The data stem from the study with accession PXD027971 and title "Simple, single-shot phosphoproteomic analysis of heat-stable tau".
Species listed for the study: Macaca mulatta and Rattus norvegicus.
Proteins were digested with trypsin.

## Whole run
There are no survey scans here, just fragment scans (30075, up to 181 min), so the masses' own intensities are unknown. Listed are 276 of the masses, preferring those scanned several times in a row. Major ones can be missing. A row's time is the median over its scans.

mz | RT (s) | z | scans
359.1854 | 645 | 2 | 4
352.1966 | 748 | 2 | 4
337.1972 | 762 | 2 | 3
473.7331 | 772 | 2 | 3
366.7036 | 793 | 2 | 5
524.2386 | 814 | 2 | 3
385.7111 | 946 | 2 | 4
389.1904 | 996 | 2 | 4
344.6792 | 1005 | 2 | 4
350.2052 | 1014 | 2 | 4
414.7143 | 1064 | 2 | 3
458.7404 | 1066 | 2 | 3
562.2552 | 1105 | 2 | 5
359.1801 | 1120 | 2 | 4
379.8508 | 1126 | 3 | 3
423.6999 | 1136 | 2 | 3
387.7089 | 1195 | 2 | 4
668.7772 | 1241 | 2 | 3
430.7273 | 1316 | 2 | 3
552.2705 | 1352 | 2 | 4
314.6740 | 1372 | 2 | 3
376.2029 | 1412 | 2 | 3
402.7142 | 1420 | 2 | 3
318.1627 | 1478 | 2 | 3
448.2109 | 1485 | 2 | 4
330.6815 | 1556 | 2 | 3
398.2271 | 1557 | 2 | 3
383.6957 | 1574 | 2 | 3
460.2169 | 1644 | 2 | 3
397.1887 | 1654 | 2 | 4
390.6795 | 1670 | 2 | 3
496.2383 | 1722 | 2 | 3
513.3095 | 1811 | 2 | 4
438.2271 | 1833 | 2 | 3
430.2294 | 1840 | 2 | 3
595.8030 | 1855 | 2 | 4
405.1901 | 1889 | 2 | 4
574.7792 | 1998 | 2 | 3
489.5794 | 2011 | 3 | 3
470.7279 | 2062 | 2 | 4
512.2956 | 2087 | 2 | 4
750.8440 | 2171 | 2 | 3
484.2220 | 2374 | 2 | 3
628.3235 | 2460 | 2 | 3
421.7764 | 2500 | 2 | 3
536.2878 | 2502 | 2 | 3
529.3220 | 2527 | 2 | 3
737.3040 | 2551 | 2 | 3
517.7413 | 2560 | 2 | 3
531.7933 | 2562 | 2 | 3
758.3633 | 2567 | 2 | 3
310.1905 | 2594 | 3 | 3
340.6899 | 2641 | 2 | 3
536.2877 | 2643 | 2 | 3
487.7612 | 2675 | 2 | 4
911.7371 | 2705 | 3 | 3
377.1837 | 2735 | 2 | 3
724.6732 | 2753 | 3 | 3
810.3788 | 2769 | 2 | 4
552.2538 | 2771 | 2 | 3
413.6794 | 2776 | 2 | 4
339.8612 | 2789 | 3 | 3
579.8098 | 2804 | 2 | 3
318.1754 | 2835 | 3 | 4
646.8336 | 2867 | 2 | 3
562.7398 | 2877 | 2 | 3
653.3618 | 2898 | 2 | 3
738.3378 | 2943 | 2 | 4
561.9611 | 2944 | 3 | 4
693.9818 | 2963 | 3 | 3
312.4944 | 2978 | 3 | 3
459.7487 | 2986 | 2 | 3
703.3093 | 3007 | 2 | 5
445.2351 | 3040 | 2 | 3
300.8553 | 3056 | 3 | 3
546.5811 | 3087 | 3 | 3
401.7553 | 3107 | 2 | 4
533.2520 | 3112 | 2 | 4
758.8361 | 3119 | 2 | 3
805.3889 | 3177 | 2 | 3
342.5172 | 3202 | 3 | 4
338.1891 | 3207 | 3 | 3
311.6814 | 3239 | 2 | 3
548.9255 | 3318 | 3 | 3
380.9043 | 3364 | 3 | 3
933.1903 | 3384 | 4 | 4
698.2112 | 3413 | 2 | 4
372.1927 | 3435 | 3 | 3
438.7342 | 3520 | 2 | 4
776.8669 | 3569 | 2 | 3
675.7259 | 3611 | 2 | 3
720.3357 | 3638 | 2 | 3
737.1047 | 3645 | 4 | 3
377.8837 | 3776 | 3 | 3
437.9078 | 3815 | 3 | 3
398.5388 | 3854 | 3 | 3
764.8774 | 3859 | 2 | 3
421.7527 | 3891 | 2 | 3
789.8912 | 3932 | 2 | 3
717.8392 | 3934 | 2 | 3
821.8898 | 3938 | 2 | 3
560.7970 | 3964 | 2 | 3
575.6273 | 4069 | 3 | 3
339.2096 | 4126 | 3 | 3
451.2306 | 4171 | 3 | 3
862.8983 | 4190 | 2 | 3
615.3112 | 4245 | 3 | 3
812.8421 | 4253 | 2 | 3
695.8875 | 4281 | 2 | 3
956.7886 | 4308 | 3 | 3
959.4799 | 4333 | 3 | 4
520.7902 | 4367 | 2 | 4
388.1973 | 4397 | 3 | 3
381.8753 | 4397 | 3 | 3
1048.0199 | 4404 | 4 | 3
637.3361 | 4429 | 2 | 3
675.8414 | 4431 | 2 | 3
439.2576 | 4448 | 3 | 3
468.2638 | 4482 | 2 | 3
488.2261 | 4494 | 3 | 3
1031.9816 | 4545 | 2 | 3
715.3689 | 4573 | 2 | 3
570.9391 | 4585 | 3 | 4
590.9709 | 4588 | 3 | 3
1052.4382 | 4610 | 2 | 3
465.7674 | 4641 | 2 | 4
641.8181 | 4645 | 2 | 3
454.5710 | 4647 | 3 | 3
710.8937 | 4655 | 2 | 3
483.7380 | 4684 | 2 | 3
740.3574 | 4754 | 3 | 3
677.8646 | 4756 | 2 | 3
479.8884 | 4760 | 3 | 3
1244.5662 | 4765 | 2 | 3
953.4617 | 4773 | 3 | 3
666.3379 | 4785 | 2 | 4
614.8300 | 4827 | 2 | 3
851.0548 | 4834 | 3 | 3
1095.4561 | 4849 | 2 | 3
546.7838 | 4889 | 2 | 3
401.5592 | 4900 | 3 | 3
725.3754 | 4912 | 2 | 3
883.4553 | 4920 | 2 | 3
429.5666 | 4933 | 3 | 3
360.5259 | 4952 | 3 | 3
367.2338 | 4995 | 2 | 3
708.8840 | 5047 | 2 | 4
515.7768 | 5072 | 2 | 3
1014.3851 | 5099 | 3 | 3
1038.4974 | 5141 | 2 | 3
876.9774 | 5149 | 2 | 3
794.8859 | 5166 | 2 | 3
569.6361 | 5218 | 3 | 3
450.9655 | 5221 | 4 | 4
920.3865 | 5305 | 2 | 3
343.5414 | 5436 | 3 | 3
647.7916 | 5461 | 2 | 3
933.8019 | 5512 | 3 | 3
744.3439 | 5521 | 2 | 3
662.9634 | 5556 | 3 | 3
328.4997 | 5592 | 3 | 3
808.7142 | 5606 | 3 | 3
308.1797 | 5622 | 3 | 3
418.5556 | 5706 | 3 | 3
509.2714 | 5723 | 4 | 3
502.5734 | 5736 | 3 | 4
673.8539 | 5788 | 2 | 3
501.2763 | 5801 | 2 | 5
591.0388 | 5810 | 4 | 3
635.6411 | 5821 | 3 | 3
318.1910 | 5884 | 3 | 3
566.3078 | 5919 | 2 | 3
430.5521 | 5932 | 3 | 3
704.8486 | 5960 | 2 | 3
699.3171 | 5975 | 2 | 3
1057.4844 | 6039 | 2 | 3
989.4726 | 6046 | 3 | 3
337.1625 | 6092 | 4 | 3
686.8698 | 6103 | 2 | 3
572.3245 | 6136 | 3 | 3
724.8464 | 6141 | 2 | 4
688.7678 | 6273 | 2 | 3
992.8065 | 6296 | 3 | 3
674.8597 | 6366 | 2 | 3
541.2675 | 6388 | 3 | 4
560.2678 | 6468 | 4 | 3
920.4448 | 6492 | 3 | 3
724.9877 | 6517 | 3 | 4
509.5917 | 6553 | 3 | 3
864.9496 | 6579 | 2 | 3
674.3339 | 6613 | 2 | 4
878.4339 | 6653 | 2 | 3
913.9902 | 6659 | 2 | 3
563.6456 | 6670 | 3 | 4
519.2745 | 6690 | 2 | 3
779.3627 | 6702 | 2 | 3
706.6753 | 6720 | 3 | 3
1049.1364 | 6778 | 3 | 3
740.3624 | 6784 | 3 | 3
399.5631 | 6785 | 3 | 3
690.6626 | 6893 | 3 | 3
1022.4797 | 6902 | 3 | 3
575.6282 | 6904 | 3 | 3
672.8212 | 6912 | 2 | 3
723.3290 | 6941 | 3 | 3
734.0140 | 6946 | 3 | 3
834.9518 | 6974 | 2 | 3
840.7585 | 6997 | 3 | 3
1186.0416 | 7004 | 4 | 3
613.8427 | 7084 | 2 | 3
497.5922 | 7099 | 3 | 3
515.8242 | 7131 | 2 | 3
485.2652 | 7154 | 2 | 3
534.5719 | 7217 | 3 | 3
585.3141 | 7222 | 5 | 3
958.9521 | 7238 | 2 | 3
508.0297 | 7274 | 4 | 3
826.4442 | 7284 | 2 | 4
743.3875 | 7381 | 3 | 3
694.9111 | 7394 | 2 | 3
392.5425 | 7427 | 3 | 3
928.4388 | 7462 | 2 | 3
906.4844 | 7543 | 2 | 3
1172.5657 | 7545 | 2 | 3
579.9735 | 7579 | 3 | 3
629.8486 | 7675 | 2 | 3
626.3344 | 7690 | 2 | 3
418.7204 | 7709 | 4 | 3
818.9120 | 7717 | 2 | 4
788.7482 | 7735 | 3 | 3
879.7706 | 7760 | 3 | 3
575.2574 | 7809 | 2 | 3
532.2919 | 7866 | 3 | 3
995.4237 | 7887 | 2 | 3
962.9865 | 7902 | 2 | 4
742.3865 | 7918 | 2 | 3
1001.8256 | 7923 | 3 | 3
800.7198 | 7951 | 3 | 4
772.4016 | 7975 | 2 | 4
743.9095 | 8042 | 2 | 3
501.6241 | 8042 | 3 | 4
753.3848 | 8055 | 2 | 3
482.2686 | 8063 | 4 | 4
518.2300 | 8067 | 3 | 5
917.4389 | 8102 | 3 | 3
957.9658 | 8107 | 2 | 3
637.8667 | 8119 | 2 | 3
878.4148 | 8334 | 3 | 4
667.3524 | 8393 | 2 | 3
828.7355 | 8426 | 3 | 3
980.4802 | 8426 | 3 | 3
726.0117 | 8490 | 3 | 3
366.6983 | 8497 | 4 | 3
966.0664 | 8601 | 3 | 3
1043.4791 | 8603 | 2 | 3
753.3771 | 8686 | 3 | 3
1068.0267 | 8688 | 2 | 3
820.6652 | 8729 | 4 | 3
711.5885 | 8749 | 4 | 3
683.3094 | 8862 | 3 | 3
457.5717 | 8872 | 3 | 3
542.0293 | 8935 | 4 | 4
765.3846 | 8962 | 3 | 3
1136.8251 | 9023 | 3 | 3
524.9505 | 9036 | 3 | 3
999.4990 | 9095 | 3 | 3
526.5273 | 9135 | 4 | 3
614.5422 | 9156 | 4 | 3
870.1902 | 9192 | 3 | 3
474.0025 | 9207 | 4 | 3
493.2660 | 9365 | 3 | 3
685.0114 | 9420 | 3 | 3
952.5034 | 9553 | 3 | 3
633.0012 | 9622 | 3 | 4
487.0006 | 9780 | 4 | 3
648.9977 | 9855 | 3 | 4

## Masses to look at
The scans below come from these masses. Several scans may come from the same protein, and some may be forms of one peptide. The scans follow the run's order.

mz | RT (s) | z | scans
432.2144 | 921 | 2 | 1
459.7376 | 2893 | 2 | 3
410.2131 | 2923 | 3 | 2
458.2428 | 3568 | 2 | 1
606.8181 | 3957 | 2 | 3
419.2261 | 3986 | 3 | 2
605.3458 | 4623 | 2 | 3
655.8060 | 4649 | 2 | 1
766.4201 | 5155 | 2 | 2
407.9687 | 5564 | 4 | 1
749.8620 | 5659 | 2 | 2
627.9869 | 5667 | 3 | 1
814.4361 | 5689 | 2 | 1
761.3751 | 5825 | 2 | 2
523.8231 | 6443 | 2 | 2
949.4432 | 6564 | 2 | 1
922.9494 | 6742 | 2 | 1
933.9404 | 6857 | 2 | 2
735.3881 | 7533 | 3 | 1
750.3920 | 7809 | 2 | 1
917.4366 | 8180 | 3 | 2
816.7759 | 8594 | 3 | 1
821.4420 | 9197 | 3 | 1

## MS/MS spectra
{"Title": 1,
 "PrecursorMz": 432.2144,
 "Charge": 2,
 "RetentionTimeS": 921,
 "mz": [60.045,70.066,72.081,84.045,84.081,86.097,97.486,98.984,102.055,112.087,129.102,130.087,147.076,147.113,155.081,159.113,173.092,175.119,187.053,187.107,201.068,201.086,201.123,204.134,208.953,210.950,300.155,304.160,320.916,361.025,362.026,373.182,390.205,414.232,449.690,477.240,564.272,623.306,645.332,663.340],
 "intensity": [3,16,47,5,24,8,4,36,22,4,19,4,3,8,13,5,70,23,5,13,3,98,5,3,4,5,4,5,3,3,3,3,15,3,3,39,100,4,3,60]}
Rank 1: AEVSSGSAR
Certainty: 0.99
Not ruled out: none found
Fragment annotation:
175.119: y(1) +R
390.205: y(4) +GSA
477.240: y(5) +S
564.272: y(6) +S
663.340: y(7) +V
201.086: b(2) +AE
300.155: b(3) +V
373.182: y(4)-NH3
645.332: y(7)-H2O
173.092: a(2)
159.113: internal VS-CO
187.107: internal VS
60.045: imm. S
72.081: imm. V
84.045: imm. E-H2O
102.055: imm. E
112.087: imm. R-NH3

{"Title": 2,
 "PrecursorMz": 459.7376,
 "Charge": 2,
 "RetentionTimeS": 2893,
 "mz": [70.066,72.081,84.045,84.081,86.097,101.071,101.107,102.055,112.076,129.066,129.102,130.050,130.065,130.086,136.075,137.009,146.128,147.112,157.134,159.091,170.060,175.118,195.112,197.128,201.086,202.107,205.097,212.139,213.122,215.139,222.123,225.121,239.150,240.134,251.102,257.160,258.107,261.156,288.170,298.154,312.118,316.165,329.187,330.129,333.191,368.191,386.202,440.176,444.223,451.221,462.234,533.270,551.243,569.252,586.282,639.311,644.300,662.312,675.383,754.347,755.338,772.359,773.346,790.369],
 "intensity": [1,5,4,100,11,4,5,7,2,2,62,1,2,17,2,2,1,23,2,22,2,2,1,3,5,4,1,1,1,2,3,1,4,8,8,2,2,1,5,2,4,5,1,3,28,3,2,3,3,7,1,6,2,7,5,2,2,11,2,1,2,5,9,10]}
Rank 1: KQEAEWK
Certainty: 0.99
Not ruled out: none found
Fragment annotation:
147.112: y(1) +K
333.191: y(2) +W
462.234: y(3) +E
533.270: y(4) +A
662.312: y(5) +E
790.369: y(6) +Q
257.160: b(2) +KQ
386.202: b(3) +E
586.282: b(5) +AE
772.359: b(6) +W
129.102: y(1)-H2O
130.086: y(1)-NH3
316.165: y(2)-NH3
444.223: y(3)-H2O
644.300: y(5)-H2O
773.346: y(6)-NH3
239.150: b(2)-H2O
240.134: b(2)-NH3
368.191: b(3)-H2O
569.252: b(5)-NH3
754.347: b(6)-H2O
755.338: b(6)-NH3
101.107: a(1)
451.221: prec-NH3++
201.086: internal EA
258.107: internal QE
312.118: internal EAE-H2O
330.129: internal EAE
84.045: imm. E-H2O
84.081: imm. K-NH3
101.071: imm. Q
102.055: imm. E
159.091: imm. W

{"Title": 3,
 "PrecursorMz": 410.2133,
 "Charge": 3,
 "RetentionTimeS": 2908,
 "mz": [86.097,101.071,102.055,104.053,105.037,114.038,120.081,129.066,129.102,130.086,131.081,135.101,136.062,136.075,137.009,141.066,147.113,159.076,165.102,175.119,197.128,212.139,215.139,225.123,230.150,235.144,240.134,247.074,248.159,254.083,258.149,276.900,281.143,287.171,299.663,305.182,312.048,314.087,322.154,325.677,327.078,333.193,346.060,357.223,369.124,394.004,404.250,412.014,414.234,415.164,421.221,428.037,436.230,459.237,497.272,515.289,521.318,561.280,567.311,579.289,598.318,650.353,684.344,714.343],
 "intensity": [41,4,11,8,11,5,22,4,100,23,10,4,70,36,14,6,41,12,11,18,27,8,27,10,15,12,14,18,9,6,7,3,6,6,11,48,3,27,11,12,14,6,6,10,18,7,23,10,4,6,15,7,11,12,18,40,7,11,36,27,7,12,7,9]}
Rank 1: TKEGVM(ox)YVGTK
Certainty: 0.99
Not ruled out: none found
Fragment annotation:
147.113: y(1) +K
248.159: y(2) +T
305.182: y(3) +G
404.250: y(4) +V
567.311: y(5) +Y
714.343: y(6) +M(ox)
230.150: b(2) +TK
515.289: b(5) +EGV
258.149: b(5)++
129.102: y(1)-H2O
130.086: y(1)-NH3
287.171: y(3)-H2O
650.353: y(6)-CH4SO
212.139: b(2)-H2O
497.272: b(5)-H2O
598.318: b(6)-CH4SO
414.234: internal KEGV
102.055: imm. E
104.053: imm. M
136.075: imm. Y

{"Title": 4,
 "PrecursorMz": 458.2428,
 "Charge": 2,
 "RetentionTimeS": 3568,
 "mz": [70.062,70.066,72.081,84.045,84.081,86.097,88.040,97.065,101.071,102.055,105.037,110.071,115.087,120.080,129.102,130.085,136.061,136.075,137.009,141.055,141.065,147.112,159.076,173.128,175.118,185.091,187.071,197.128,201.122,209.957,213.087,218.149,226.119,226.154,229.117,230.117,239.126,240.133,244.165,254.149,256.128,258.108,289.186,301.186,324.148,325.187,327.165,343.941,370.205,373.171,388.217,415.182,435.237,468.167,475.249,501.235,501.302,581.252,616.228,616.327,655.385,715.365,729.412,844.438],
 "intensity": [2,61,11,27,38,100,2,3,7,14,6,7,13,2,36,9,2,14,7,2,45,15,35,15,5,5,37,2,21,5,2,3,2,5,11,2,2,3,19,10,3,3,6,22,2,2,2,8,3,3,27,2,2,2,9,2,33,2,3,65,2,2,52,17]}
Rank 1: ADLDISGPK
Certainty: 0.99
Not ruled out: none found
Fragment annotation:
147.112: y(1) +K
244.165: y(2) +P
301.186: y(3) +G
388.217: y(4) +S
501.302: y(5) +I
616.327: y(6) +D
729.412: y(7) +L
844.438: y(8) +D
187.071: b(2) +AD
415.182: b(4) +LD
129.102: y(1)-H2O
130.085: y(1)-NH3
226.154: y(2)-H2O
370.205: y(4)-H2O
159.076: a(2)
173.128: internal IS-CO
201.122: internal IS
229.117: internal DL
373.171: internal DISG
70.066: imm. P
84.081: imm. K-NH3
86.097: imm. L/I
88.040: imm. D

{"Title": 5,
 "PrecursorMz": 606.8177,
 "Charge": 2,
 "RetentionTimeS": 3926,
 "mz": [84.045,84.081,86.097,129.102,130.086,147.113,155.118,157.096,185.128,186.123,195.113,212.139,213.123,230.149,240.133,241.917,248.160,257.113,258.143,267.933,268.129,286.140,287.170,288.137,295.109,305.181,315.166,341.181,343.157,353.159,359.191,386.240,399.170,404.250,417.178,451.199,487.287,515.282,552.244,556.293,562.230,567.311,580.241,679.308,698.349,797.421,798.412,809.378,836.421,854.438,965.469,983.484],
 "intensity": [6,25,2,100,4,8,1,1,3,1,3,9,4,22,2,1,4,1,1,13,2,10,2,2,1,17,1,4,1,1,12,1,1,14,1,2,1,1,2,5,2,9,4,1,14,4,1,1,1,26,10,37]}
Relative to scan 3, the neutral mass is about 16.00 Da lighter. The peaks in common include scan 3's b(2), b(5), b(5)++, y(1), y(2), y(3), y(4) and y(5). Shifted by that mass: scan 3's y(6) to 698.349.
Rank 1: TKEGVMYVGTK
Certainty: 0.99
Not ruled out: none found
Fragment annotation:
147.113: y(1) +K
248.160: y(2) +T
305.181: y(3) +G
404.250: y(4) +V
567.311: y(5) +Y
698.349: y(6) +M
797.421: y(7) +V
854.438: y(8) +G
983.484: y(9) +E
556.293: y(10)++ +K
230.149: b(2) +TK
359.191: b(3) +E
515.282: b(5) +GV
258.143: b(5)++
809.378: b(7) +MY
965.469: b(9) +VG
129.102: y(1)-H2O
130.086: y(1)-NH3
287.170: y(3)-H2O
386.240: y(4)-H2O
212.139: b(2)-H2O
213.123: b(2)-NH3
341.181: b(3)-H2O
487.287: a(5)
157.096: internal GV
268.129: internal EGV-H2O
286.140: internal EGV
288.137: internal GVM
295.109: internal MY
315.166: internal KEG
417.178: internal EGVM
451.199: internal GVMY
84.045: imm. E-H2O
84.081: imm. K-NH3

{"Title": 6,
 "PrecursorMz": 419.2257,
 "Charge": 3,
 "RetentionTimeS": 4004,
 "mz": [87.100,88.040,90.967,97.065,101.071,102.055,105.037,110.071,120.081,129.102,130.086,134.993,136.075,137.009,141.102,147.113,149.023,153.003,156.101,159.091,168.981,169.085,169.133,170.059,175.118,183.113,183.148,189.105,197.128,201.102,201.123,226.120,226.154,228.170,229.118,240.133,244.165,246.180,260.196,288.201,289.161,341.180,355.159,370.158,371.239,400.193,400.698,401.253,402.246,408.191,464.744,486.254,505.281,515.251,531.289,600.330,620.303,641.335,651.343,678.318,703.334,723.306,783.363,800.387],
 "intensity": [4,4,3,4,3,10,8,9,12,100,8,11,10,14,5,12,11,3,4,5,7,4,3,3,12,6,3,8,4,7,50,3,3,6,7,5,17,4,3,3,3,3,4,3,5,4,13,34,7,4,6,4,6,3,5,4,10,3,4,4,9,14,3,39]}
Rank 1: DLVKPGDENLR
Certainty: 0.99
Not ruled out: none found
Fragment annotation:
175.118: y(1) +R
288.201: y(2) +L
402.246: y(3) +N
531.289: y(4) +E
703.334: y(6) +GD
800.387: y(7) +P
400.698: y(7)++
464.744: y(8)++ +K
229.118: b(2) +DL
783.363: y(7)-NH3
88.040: a(1)
201.123: a(2)
102.055: imm. E

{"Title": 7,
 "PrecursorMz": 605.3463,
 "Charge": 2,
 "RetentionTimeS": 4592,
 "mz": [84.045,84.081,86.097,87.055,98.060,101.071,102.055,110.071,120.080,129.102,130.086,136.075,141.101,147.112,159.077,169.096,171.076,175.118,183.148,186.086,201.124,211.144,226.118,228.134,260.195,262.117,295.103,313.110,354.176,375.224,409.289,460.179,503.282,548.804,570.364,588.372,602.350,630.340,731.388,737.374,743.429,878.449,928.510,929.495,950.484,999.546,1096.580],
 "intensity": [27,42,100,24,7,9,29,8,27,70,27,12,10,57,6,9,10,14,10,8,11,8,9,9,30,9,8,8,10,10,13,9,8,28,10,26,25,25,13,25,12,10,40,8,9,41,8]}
Rank 1: LPAGQISGPEIK
Certainty: 0.99
Not ruled out: none found
Fragment annotation:
147.112: y(1) +K
260.195: y(2) +I
630.340: y(6)
743.429: y(7) +I
928.510: y(9) +GQ
999.546: y(10) +A
1096.580: y(11) +P
548.804: y(11)++
211.144: b(2) +LP
950.484: b(10)
129.102: y(1)-H2O
130.086: y(1)-NH3
183.148: a(2)
141.101: internal PA-CO
169.096: internal PA
186.086: internal GQ
201.124: internal IS
226.118: internal PAG
354.176: internal PAGQ
84.045: imm. E-H2O
84.081: imm. K-NH3
86.097: imm. L/I
101.071: imm. Q
102.055: imm. E
Apparently also in the isolation window: ESNFEVQDIK [z=2] - y(3) 375.224, y(4) 503.282, y(5) 602.350, y(6) 731.388

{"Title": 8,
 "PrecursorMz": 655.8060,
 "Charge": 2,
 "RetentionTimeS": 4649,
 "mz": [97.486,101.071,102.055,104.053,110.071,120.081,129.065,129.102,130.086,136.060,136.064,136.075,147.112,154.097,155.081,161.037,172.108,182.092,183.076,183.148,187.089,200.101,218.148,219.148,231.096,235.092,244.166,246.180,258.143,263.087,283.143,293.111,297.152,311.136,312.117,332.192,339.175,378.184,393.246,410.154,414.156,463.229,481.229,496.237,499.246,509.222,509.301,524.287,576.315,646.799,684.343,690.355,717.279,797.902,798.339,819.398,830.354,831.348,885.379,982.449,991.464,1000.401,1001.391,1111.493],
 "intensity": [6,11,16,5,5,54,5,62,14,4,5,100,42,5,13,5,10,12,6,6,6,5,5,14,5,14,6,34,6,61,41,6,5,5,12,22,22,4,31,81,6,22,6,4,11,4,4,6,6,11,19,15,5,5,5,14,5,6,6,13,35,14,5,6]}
Rank 1: QAEYENLMGQK
Certainty: 0.99
Not ruled out: none found
Fragment annotation:
147.112: y(1) +K
332.192: y(3) +GQ
463.229: y(4) +M
576.315: y(5) +L
690.355: y(6) +N
819.398: y(7) +E
982.449: y(8) +Y
1111.493: y(9) +E
200.101: b(2) +QA
129.102: y(1)-H2O
130.086: y(1)-NH3
258.143: y(2)-NH3
182.092: b(2)-H2O
183.076: b(2)-NH3
311.136: b(3)-H2O
312.117: b(3)-NH3
717.279: b(6)-H2O
830.354: b(7)-H2O
831.348: b(7)-NH3
101.071: a(1)
172.108: a(2)
646.799: prec-H2O++
102.055: imm. E
104.053: imm. M
136.075: imm. Y

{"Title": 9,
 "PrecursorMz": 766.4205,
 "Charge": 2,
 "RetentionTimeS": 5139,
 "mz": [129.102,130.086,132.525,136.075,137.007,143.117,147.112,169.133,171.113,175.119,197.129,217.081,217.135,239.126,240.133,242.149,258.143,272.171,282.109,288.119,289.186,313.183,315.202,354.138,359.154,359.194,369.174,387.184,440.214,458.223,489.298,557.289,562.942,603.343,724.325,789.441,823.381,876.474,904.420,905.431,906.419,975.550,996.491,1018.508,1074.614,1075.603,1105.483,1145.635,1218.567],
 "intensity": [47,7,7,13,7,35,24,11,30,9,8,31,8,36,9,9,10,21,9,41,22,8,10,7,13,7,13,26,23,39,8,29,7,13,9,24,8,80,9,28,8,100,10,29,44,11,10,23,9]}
Rank 1: AVSEAVVSSVNTVAAK
Certainty: 0.99
Not ruled out: none found
Fragment annotation:
147.112: y(1) +K
289.186: y(3) +AA
489.298: y(5) +TV
603.343: y(6) +N
789.441: y(8) +SV
876.474: y(9) +S
975.550: y(10) +V
1074.614: y(11) +V
1145.635: y(12) +A
171.113: b(2) +AV
258.143: b(3) +S
387.184: b(4) +E
458.223: b(5) +A
557.289: b(6) +V
129.102: y(1)-H2O
130.086: y(1)-NH3
240.133: b(3)-H2O
369.174: b(4)-H2O
440.214: b(5)-H2O
143.117: a(2)
217.081: internal SE
242.149: internal VAA
288.119: internal SEA

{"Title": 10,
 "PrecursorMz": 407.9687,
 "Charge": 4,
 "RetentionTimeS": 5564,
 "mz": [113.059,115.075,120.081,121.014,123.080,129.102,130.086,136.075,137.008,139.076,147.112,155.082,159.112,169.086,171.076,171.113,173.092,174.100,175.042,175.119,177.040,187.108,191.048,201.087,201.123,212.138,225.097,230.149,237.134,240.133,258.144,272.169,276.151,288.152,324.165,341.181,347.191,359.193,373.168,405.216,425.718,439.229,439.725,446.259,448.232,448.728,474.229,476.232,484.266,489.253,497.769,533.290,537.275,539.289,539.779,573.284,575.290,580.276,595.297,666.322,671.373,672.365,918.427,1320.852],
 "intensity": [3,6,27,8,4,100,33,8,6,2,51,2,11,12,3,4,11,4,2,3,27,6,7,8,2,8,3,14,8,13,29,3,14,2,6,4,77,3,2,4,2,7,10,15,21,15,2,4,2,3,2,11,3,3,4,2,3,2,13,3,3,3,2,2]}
Rank 1: TKEN(deam)VVHSVTSVAEK
Certainty: 0.85
Not ruled out: TKENVVHSVTSVAEK via the M+1 peak 0.05
A deamidated peptide is hard to tell from a heavier isotope of the unmodified one.
Fragment annotation under the best match:
147.112: y(1) +K
276.151: y(2) +E
347.191: y(3) +A
174.100: y(3)++
446.259: y(4) +V
533.290: y(5) +S
230.149: b(2) +TK
359.193: b(3) +E
573.284: b(5) +N(deam)V
672.365: b(6) +V
405.216: b(7)++ +H
448.728: b(8)++ +S
129.102: y(1)-H2O
130.086: y(1)-NH3
258.144: y(2)-H2O
212.138: b(2)-H2O
341.181: b(3)-H2O
439.725: b(8)-H2O++
489.253: b(9)-H2O++
539.779: b(10)-H2O++
159.112: internal SV-CO
171.113: internal VA
173.092: internal AE-CO
187.108: internal SV
201.087: internal AE
201.123: internal VT
225.097: internal HS
237.134: internal VH
288.152: internal SVT
324.165: internal VHS
373.168: internal KEN(deam)

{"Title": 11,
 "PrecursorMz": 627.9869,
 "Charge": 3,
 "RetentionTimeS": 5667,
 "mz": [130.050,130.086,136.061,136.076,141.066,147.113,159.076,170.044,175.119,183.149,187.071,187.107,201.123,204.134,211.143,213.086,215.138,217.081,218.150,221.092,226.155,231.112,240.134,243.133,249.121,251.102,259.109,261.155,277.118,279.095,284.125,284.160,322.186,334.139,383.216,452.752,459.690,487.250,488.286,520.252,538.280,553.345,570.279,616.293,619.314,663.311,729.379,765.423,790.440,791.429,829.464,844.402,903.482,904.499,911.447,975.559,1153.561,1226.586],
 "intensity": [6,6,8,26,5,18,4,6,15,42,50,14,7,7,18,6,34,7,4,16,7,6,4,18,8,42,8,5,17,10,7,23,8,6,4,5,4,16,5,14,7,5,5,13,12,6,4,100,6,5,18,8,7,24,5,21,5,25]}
Rank 1: LEGDLKGPEVDIEGPEGK
Certainty: 0.90
Not ruled out: none found
Fragment annotation:
147.113: y(1) +K
204.134: y(2) +G
487.250: y(5) +GPE
616.293: y(6) +E
729.379: y(7) +I
844.402: y(8) +D
1226.586: y(12)
243.133: b(2) +LE
1153.561: b(11)
130.086: y(1)-NH3
187.107: y(2)-NH3
215.138: a(2)
284.125: internal GPE

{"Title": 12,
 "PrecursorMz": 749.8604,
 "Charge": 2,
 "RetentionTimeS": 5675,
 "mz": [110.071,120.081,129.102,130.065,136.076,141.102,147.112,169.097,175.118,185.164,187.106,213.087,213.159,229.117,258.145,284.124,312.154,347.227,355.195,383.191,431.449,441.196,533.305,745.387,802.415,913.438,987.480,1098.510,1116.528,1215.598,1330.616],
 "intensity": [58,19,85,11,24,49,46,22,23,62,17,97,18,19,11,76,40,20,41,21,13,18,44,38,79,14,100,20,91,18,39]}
Rank 1: APDVEGQGPDWSLK
Certainty: 0.99
Not ruled out: none found
Fragment annotation:
147.112: y(1) +K
347.227: y(3) +SL
533.305: y(4) +W
745.387: y(6) +PD
802.415: y(7) +G
987.480: y(9) +GQ
1116.528: y(10) +E
1215.598: y(11) +V
1330.616: y(12) +D
169.097: b(2) +AP
284.124: b(3) +D
383.191: b(4) +V
129.102: y(1)-H2O
913.438: y(8)-NH3
1098.510: y(10)-H2O
141.102: a(2)
355.195: a(4)
213.087: internal PD
229.117: internal VE
312.154: internal PDV
441.196: internal PDVE

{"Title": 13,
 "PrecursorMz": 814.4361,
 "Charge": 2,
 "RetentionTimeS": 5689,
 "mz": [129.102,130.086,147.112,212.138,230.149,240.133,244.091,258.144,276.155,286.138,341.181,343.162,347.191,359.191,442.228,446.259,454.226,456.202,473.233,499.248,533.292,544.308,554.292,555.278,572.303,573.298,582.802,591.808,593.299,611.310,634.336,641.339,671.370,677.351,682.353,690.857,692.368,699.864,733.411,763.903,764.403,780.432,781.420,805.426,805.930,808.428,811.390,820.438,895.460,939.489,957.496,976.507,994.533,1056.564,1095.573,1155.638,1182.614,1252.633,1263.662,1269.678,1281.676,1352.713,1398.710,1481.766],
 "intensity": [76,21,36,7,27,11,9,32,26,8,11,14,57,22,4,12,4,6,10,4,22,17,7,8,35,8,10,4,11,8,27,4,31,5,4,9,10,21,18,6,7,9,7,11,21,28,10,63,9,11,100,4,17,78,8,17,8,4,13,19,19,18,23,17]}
Against scan 10, this peptide measures about 0.99 Da lighter. Recurring here: scan 10's b(2), b(3), y(1), y(2), y(3), y(4) and y(5). Moved by the same mass: scan 10's b(5) to 572.303, b(6) to 671.370.
Rank 1: TKENVVHSVTSVAEK
Certainty: 0.99
Not ruled out: none found
Fragment annotation:
147.112: y(1) +K
276.155: y(2) +E
347.191: y(3) +A
446.259: y(4) +V
533.292: y(5) +S
634.336: y(6) +T
733.411: y(7) +V
820.438: y(8) +S
957.496: y(9) +H
1056.564: y(10) +V
1155.638: y(11) +V
1269.678: y(12) +N
1398.710: y(13) +E
699.864: y(13)++
763.903: y(14)++ +K
230.149: b(2) +TK
359.191: b(3) +E
473.233: b(4) +N
572.303: b(5) +V
671.370: b(6) +V
808.428: b(7) +H
895.460: b(8) +S
994.533: b(9) +V
1095.573: b(10) +T
1182.614: b(11) +S
591.808: b(11)++
1281.676: b(12) +V
641.339: b(12)++
1352.713: b(13) +A
1481.766: b(14) +E
129.102: y(1)-H2O
130.086: y(1)-NH3
258.144: y(2)-H2O
939.489: y(9)-H2O
690.857: y(13)-H2O++
212.138: b(2)-H2O
341.181: b(3)-H2O
554.292: b(5)-H2O
555.278: b(5)-NH3
582.802: b(11)-H2O++
1263.662: b(12)-H2O
544.308: a(5)
780.432: a(7)
805.426: prec-H2O++
244.091: internal EN
343.162: internal ENV
442.228: internal ENVV
764.403: y(14)++ isotope
805.930: prec-H2O++ isotope

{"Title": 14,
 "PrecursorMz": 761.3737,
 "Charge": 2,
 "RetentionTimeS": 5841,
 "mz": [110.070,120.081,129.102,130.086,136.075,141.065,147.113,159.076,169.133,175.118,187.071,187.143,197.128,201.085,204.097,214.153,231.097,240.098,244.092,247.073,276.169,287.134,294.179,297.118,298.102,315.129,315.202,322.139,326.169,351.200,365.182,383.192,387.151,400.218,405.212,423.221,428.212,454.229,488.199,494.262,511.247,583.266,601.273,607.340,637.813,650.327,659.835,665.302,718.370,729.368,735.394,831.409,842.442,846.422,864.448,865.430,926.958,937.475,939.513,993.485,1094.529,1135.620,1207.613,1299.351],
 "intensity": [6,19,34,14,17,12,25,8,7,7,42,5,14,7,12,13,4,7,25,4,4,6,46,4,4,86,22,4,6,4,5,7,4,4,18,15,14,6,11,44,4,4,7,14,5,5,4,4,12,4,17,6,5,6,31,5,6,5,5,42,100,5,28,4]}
Rank 1: ADQLTEEQIAEFK
Certainty: 0.99
Not ruled out: none found
Fragment annotation:
147.113: y(1) +K
294.179: y(2) +F
423.221: y(3) +E
494.262: y(4) +A
607.340: y(5) +I
735.394: y(6) +Q
864.448: y(7) +E
993.485: y(8) +E
1094.529: y(9) +T
1207.613: y(10) +L
187.071: b(2) +AD
315.129: b(3) +Q
428.212: b(4) +L
129.102: y(1)-H2O
130.086: y(1)-NH3
276.169: y(2)-H2O
405.212: y(3)-H2O
718.370: y(6)-NH3
846.422: y(7)-H2O
659.835: y(11)-NH3++
297.118: b(3)-H2O
298.102: b(3)-NH3
511.247: b(5)-H2O
159.076: a(2)
287.134: a(3)
400.218: a(4)
201.085: internal AE
231.097: internal TE
244.092: internal DQ
387.151: internal EEQ
488.199: internal TEEQ
120.081: imm. F

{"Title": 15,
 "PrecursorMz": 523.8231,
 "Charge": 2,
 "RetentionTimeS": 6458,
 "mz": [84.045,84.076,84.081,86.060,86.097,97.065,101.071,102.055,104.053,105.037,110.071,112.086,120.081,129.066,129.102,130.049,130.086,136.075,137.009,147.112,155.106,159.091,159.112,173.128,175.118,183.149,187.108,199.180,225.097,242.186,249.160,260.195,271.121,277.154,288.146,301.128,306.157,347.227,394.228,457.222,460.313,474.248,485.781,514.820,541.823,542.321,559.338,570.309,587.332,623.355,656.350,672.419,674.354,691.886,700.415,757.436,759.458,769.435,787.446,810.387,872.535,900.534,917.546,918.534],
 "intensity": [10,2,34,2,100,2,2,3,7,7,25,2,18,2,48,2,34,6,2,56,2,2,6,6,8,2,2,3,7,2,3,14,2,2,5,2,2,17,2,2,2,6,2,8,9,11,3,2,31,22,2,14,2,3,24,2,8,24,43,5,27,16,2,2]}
Rank 1: MRSVLISLK
Certainty: 0.98
Not ruled out: none found
Fragment annotation:
147.112: y(1) +K
260.195: y(2) +L
347.227: y(3) +S
460.313: y(4) +I
288.146: b(2) +MR
474.248: b(4) +SV
587.332: b(5) +L
700.415: b(6) +I
787.446: b(7) +S
394.228: b(7)++
900.534: b(8) +L
129.102: y(1)-H2O
130.086: y(1)-NH3
242.186: y(2)-H2O
271.121: b(2)-NH3
457.222: b(4)-NH3
570.309: b(5)-NH3
769.435: b(7)-H2O
559.338: a(5)
672.419: a(6)
872.535: a(8)
514.820: prec-H2O++
159.112: internal SV-CO
187.108: internal SV
84.081: imm. K-NH3
86.097: imm. L/I
104.053: imm. M
112.086: imm. R-NH3

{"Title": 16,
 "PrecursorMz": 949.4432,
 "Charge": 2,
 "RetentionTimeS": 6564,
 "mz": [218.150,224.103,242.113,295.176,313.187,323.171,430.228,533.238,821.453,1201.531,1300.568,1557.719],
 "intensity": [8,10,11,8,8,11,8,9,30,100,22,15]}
Rank 1: GPSVGAEVPDVDLECPDAK
Certainty: 0.90
Not ruled out: none found
Fragment annotation:
218.150: y(2) +AK
430.228: y(4) +PD
533.238: y(5) +C
1201.531: y(11)
1557.719: y(15)
242.113: b(3) +GPS
224.103: b(3)-H2O
323.171: b(4)-H2O

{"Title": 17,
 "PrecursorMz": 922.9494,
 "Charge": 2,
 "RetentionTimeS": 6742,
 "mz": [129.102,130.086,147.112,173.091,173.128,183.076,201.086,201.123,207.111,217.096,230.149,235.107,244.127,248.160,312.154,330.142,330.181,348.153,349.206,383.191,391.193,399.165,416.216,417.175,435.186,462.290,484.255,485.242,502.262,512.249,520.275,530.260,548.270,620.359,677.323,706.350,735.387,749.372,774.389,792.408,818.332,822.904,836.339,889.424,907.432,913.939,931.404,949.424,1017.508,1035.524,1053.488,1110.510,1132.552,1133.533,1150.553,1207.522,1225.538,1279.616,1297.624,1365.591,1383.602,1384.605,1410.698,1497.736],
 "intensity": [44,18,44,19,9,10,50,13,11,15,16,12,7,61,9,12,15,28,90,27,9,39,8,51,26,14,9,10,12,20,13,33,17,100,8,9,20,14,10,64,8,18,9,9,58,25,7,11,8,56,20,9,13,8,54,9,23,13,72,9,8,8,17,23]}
Rank 1: EAFSLFDKDGDGTITTK
Certainty: 0.99
Not ruled out: none found
Fragment annotation:
147.112: y(1) +K
248.160: y(2) +T
349.206: y(3) +T
462.290: y(4) +I
620.359: y(6) +GT
735.387: y(7) +D
792.408: y(8) +G
907.432: y(9) +D
1035.524: y(10) +K
1150.553: y(11) +D
1297.624: y(12) +F
1410.698: y(13) +L
1497.736: y(14) +S
749.372: y(14)++
822.904: y(15)++ +F
201.086: b(2) +EA
348.153: b(3) +F
435.186: b(4) +S
548.270: b(5) +L
1053.488: b(9)
1110.510: b(10) +G
1225.538: b(11) +D
1383.602: b(13) +GT
129.102: y(1)-H2O
130.086: y(1)-NH3
230.149: y(2)-H2O
774.389: y(8)-H2O
889.424: y(9)-H2O
1017.508: y(10)-H2O
1132.552: y(11)-H2O
1133.533: y(11)-NH3
1279.616: y(12)-H2O
183.076: b(2)-H2O
330.142: b(3)-H2O
417.175: b(4)-H2O
530.260: b(5)-H2O
677.323: b(6)-H2O
1207.522: b(11)-H2O
1365.591: b(13)-H2O
173.091: a(2)
520.275: a(5)
913.939: prec-H2O++
173.128: internal SL-CO
201.123: internal SL
207.111: internal FS-CO
217.096: internal FS-H2O
235.107: internal FS
244.127: internal DK
391.193: internal FDK
1384.605: b(13) isotope

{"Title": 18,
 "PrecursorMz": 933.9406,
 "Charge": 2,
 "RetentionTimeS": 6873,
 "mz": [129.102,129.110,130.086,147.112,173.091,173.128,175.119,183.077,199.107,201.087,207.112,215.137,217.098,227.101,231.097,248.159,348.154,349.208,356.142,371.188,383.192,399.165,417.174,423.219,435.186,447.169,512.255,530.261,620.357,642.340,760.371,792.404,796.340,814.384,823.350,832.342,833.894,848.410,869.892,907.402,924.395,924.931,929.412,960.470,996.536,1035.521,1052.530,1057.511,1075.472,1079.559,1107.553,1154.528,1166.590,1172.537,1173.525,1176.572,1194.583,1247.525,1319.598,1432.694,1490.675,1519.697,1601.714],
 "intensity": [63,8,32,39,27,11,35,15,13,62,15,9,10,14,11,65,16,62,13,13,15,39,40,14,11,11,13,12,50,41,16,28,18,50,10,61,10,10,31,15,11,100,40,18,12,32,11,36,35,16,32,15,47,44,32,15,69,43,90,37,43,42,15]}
Relative to scan 17, this peptide measures about 21.98 Da heavier. The peaks in common include that scan's b(2), b(3), b(4), y(1), y(2), y(3), y(6) and y(8). Moved by the same mass: scan 17's b(9) to 1075.472, b(11) to 1247.525, y(9) to 929.412, y(10) to 1057.511, y(11) to 1172.537.
Rank 1: EAFSLFDKDGDGTITTK with a sodium ion in place of a proton (+21.982 Da); the site is not settled
Certainty: 0.90
Not ruled out: none found
Fragment annotation:
147.112: y(1) +K
248.159: y(2) +T
349.208: y(3) +T
620.357: y(6) +GTI
792.404: y(8) +GD
929.412: y(9) +D(na)
1057.511: y(10) +K
1172.537: y(11) +D
1319.598: y(12) +F
1432.694: y(13) +L
1519.697: y(14) +S
760.371: y(14)++
833.894: y(15)++ +F
201.087: b(2) +EA
348.154: b(3) +F
435.186: b(4) +S
1075.472: b(9)
1247.525: b(11) +GD
129.102: y(1)-H2O
130.086: y(1)-NH3
1154.528: y(11)-H2O
183.077: b(2)-H2O
417.174: b(4)-H2O
530.261: b(5)-H2O
1601.714: b(15)-H2O
173.091: a(2)
924.931: prec-H2O++
215.137: internal TI

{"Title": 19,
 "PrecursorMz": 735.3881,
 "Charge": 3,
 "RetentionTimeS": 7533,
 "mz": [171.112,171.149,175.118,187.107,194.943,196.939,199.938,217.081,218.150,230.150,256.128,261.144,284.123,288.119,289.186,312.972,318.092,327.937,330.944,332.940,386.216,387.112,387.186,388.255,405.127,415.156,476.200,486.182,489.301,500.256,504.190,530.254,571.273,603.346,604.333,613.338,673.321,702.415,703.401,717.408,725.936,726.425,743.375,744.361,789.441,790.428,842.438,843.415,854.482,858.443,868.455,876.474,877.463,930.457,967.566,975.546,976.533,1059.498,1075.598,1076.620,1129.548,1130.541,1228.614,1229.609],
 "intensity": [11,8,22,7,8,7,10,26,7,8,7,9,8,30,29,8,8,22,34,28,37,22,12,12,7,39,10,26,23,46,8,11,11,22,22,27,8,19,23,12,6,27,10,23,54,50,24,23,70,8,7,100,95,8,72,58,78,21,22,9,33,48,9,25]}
Against scan 9, this peptide measures about 672.32 Da heavier. The peaks in common include scan 9's y(3), y(5), y(6), y(8), y(9) and y(10). Moved by the same mass: that scan's b(2) to 843.415 (b(8) here), b(3) to 930.457 (b(9) here), b(4) to 1059.498 (b(10) here), b(5) to 1130.541 (b(11) here), b(6) to 1229.609 (b(12) here).
Rank 1: TKEQAN(deam)AVSEAVVSSVNTVAAK
Certainty: 0.70
Not ruled out: TKEQ(deam)ANAVSEAVVSSVNTVAAK 0.25
Same sequence; the site is what is uncertain.
Fragment annotation under the best match:
218.150: y(2) +AK
289.186: y(3) +A
388.255: y(4) +V
489.301: y(5) +T
603.346: y(6) +N
702.415: y(7) +V
789.441: y(8) +S
876.474: y(9) +S
975.546: y(10) +V
230.150: b(2) +TK
673.321: b(6)
744.361: b(7) +A
843.415: b(8) +V
930.457: b(9) +S
1059.498: b(10) +E
530.254: b(10)++
1130.541: b(11) +A
1229.609: b(12) +V
858.443: b(17)++
386.216: y(8)-H2O++
288.119: internal SEA
387.186: internal AVSE

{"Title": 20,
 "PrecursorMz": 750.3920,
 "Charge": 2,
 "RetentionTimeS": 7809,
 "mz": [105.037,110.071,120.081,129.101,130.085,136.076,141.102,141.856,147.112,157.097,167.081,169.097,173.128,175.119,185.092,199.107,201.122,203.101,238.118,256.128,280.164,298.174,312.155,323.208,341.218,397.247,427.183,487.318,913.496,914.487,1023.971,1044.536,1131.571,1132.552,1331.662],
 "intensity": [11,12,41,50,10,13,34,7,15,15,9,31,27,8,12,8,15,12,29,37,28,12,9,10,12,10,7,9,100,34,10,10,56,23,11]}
Rank 1: APSISMPDVDLNLK
Certainty: 0.99
Not ruled out: none found
Fragment annotation:
147.112: y(1) +K
487.318: y(4) +LNL
913.496: y(8)
1044.536: y(9) +M
1131.571: y(10) +S
169.097: b(2) +AP
256.128: b(3) +S
129.101: y(1)-H2O
130.085: y(1)-NH3
238.118: b(3)-H2O
141.102: a(2)
157.097: internal PS-CO
167.081: internal PS-H2O
173.128: internal SI-CO
185.092: internal PS
201.122: internal SI
280.164: internal PSI-H2O
298.174: internal PSI
312.155: internal PDV
341.218: internal LNL
427.183: internal PDVD

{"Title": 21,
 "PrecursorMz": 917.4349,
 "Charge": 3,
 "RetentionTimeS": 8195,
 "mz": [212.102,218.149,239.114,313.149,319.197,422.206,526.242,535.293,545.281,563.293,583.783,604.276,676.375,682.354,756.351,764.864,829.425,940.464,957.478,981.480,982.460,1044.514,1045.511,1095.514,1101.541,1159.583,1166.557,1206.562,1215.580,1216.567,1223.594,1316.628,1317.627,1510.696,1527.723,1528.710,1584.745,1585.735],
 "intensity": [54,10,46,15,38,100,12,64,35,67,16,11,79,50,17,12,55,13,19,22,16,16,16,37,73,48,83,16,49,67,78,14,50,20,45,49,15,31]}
Rank 1: unassigned

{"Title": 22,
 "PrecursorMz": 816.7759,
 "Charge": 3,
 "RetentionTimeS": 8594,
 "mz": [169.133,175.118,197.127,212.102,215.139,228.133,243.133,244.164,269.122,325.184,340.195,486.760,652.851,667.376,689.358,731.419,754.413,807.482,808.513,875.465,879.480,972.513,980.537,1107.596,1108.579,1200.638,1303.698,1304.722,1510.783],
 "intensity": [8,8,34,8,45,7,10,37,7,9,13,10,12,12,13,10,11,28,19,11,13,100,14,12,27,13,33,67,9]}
Rank 1: LEGPNVSLKGPGVDLPSVNLSMPK
Certainty: 0.90
Not ruled out: none found
Fragment annotation:
244.164: y(2) +PK
689.358: y(6)
875.465: y(8) +SV
972.513: y(9) +P
486.760: y(9)++
1200.638: y(11) +DL
1510.783: y(15)
243.133: b(2) +LE
215.139: a(2)
212.102: internal PN
228.133: internal NL
269.122: internal GPN
340.195: internal KGPG

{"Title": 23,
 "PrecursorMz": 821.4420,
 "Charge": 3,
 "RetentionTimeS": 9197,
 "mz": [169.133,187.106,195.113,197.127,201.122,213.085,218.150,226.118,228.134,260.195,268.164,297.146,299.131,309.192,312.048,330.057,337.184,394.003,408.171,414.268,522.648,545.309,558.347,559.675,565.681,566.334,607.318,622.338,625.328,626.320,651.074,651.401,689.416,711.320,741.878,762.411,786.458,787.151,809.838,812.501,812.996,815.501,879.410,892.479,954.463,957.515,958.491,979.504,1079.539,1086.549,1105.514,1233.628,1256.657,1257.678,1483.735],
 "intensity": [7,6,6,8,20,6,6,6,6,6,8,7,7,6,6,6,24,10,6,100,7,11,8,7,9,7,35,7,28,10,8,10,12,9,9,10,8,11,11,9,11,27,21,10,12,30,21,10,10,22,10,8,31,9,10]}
Rank 1: GPTVGGGVPGISVQGLEGNLQMPGIK
Certainty: 0.90
Not ruled out: none found
Fragment annotation:
260.195: y(2) +IK
414.268: y(4) +PG
545.309: y(5) +M
337.184: y(6)++ +Q
786.458: y(7) +L
957.515: y(9) +GN
1086.549: y(10) +E
1256.657: y(12) +GL
625.328: b(8)
892.479: b(11) +PGI
979.504: b(12) +S
607.318: b(8)-H2O
228.134: a(3)
169.133: internal VP-CO
187.106: internal SV
197.127: internal VP
201.122: internal TV
268.164: internal PGI

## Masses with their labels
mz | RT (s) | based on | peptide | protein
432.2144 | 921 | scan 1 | AEVSSGSAR | AK1
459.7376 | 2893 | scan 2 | KQEAEWK | CLTA
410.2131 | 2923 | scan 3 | TKEGVM(ox)YVGTK | Gamma-synuclein (A0A8J8XDQ0)
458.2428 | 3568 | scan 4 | ADLDISGPK | AHNAK
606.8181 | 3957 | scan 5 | TKEGVMYVGTK | Gamma-synuclein (A0A8J8XDQ0)
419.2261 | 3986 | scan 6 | DLVKPGDENLR | GRIP1-associated protein 1 (A0A8J8YEX6)
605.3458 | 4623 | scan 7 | LPAGQISGPEIK | AHNAK
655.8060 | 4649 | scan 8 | QAEYENLMGQK | GRIP1-associated protein 1 (A0A8J8YEX6)
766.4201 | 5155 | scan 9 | AVSEAVVSSVNTVAAK | Gamma-synuclein (A0A8J8XDQ0)
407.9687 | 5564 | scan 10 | TKEN(deam)VVHSVTSVAEK | Gamma-synuclein (A0A8J8XDQ0)
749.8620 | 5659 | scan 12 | APDVEGQGPDWSLK | AHNAK
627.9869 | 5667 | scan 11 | LEGDLKGPEVDIEGPEGK | AHNAK
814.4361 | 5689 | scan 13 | TKENVVHSVTSVAEK | Gamma-synuclein (A0A8J8XDQ0)
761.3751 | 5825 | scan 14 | ADQLTEEQIAEFK | Calm1
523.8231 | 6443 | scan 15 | MRSVLISLK | CLTA
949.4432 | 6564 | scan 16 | GPSVGAEVPDVDLECPDAK | AHNAK
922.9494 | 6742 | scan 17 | EAFSLFDKDGDGTITTK | Calm1
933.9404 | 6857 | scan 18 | EAFSLFDKDGDGTITTK + a sodium ion in place of a proton (+21.982 Da) (site open) | Calm1
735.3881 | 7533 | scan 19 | TKEQAN(deam)AVSEAVVSSVNTVAAK (site uncertain) | Gamma-synuclein (A0A8J8XDQ0)
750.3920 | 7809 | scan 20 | APSISMPDVDLNLK | AHNAK
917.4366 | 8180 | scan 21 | unlabelled | -
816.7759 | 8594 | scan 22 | LEGPNVSLKGPGVDLPSVNLSMPK | AHNAK
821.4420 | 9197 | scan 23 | GPTVGGGVPGISVQGLEGNLQMPGIK | AHNAK

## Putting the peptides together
- Scans 2 and 15: 2 peptides of Clathrin light chain (CLTA, A0A1D5RAM5). These scans cover residues 130-136 and 234-242 of its 248 residues.
- Scans 3, 5, 9, 10, 13 and 19: 4 peptides of Gamma-synuclein (EGK_19662, A0A8J8XDQ0). These scans cover residues 33-80 of its 127 residues.
- Scans 4, 7, 11, 12, 16, 20, 22 and 23: 8 peptides of AHNAK nucleoprotein (AHNAK, F6S2X3). These scans cover residues 1115-1128, 1821-1839, 2385-2398, 3112-3120, 4419-4436, 5208-5231, 5408-5433 and 5448-5459 of its 5825 residues.
- Scans 6 and 8: 2 peptides of GRIP1-associated protein 1 (EGK_20479, A0A8J8YEX6). These scans cover residues 374-384 and 779-789 of its 841 residues.
- Scans 14, 17 and 18: 2 peptides of Calmodulin-1 (Calm1, P0DP29, Rattus norvegicus). These scans cover residues 2-31 of its 149 residues.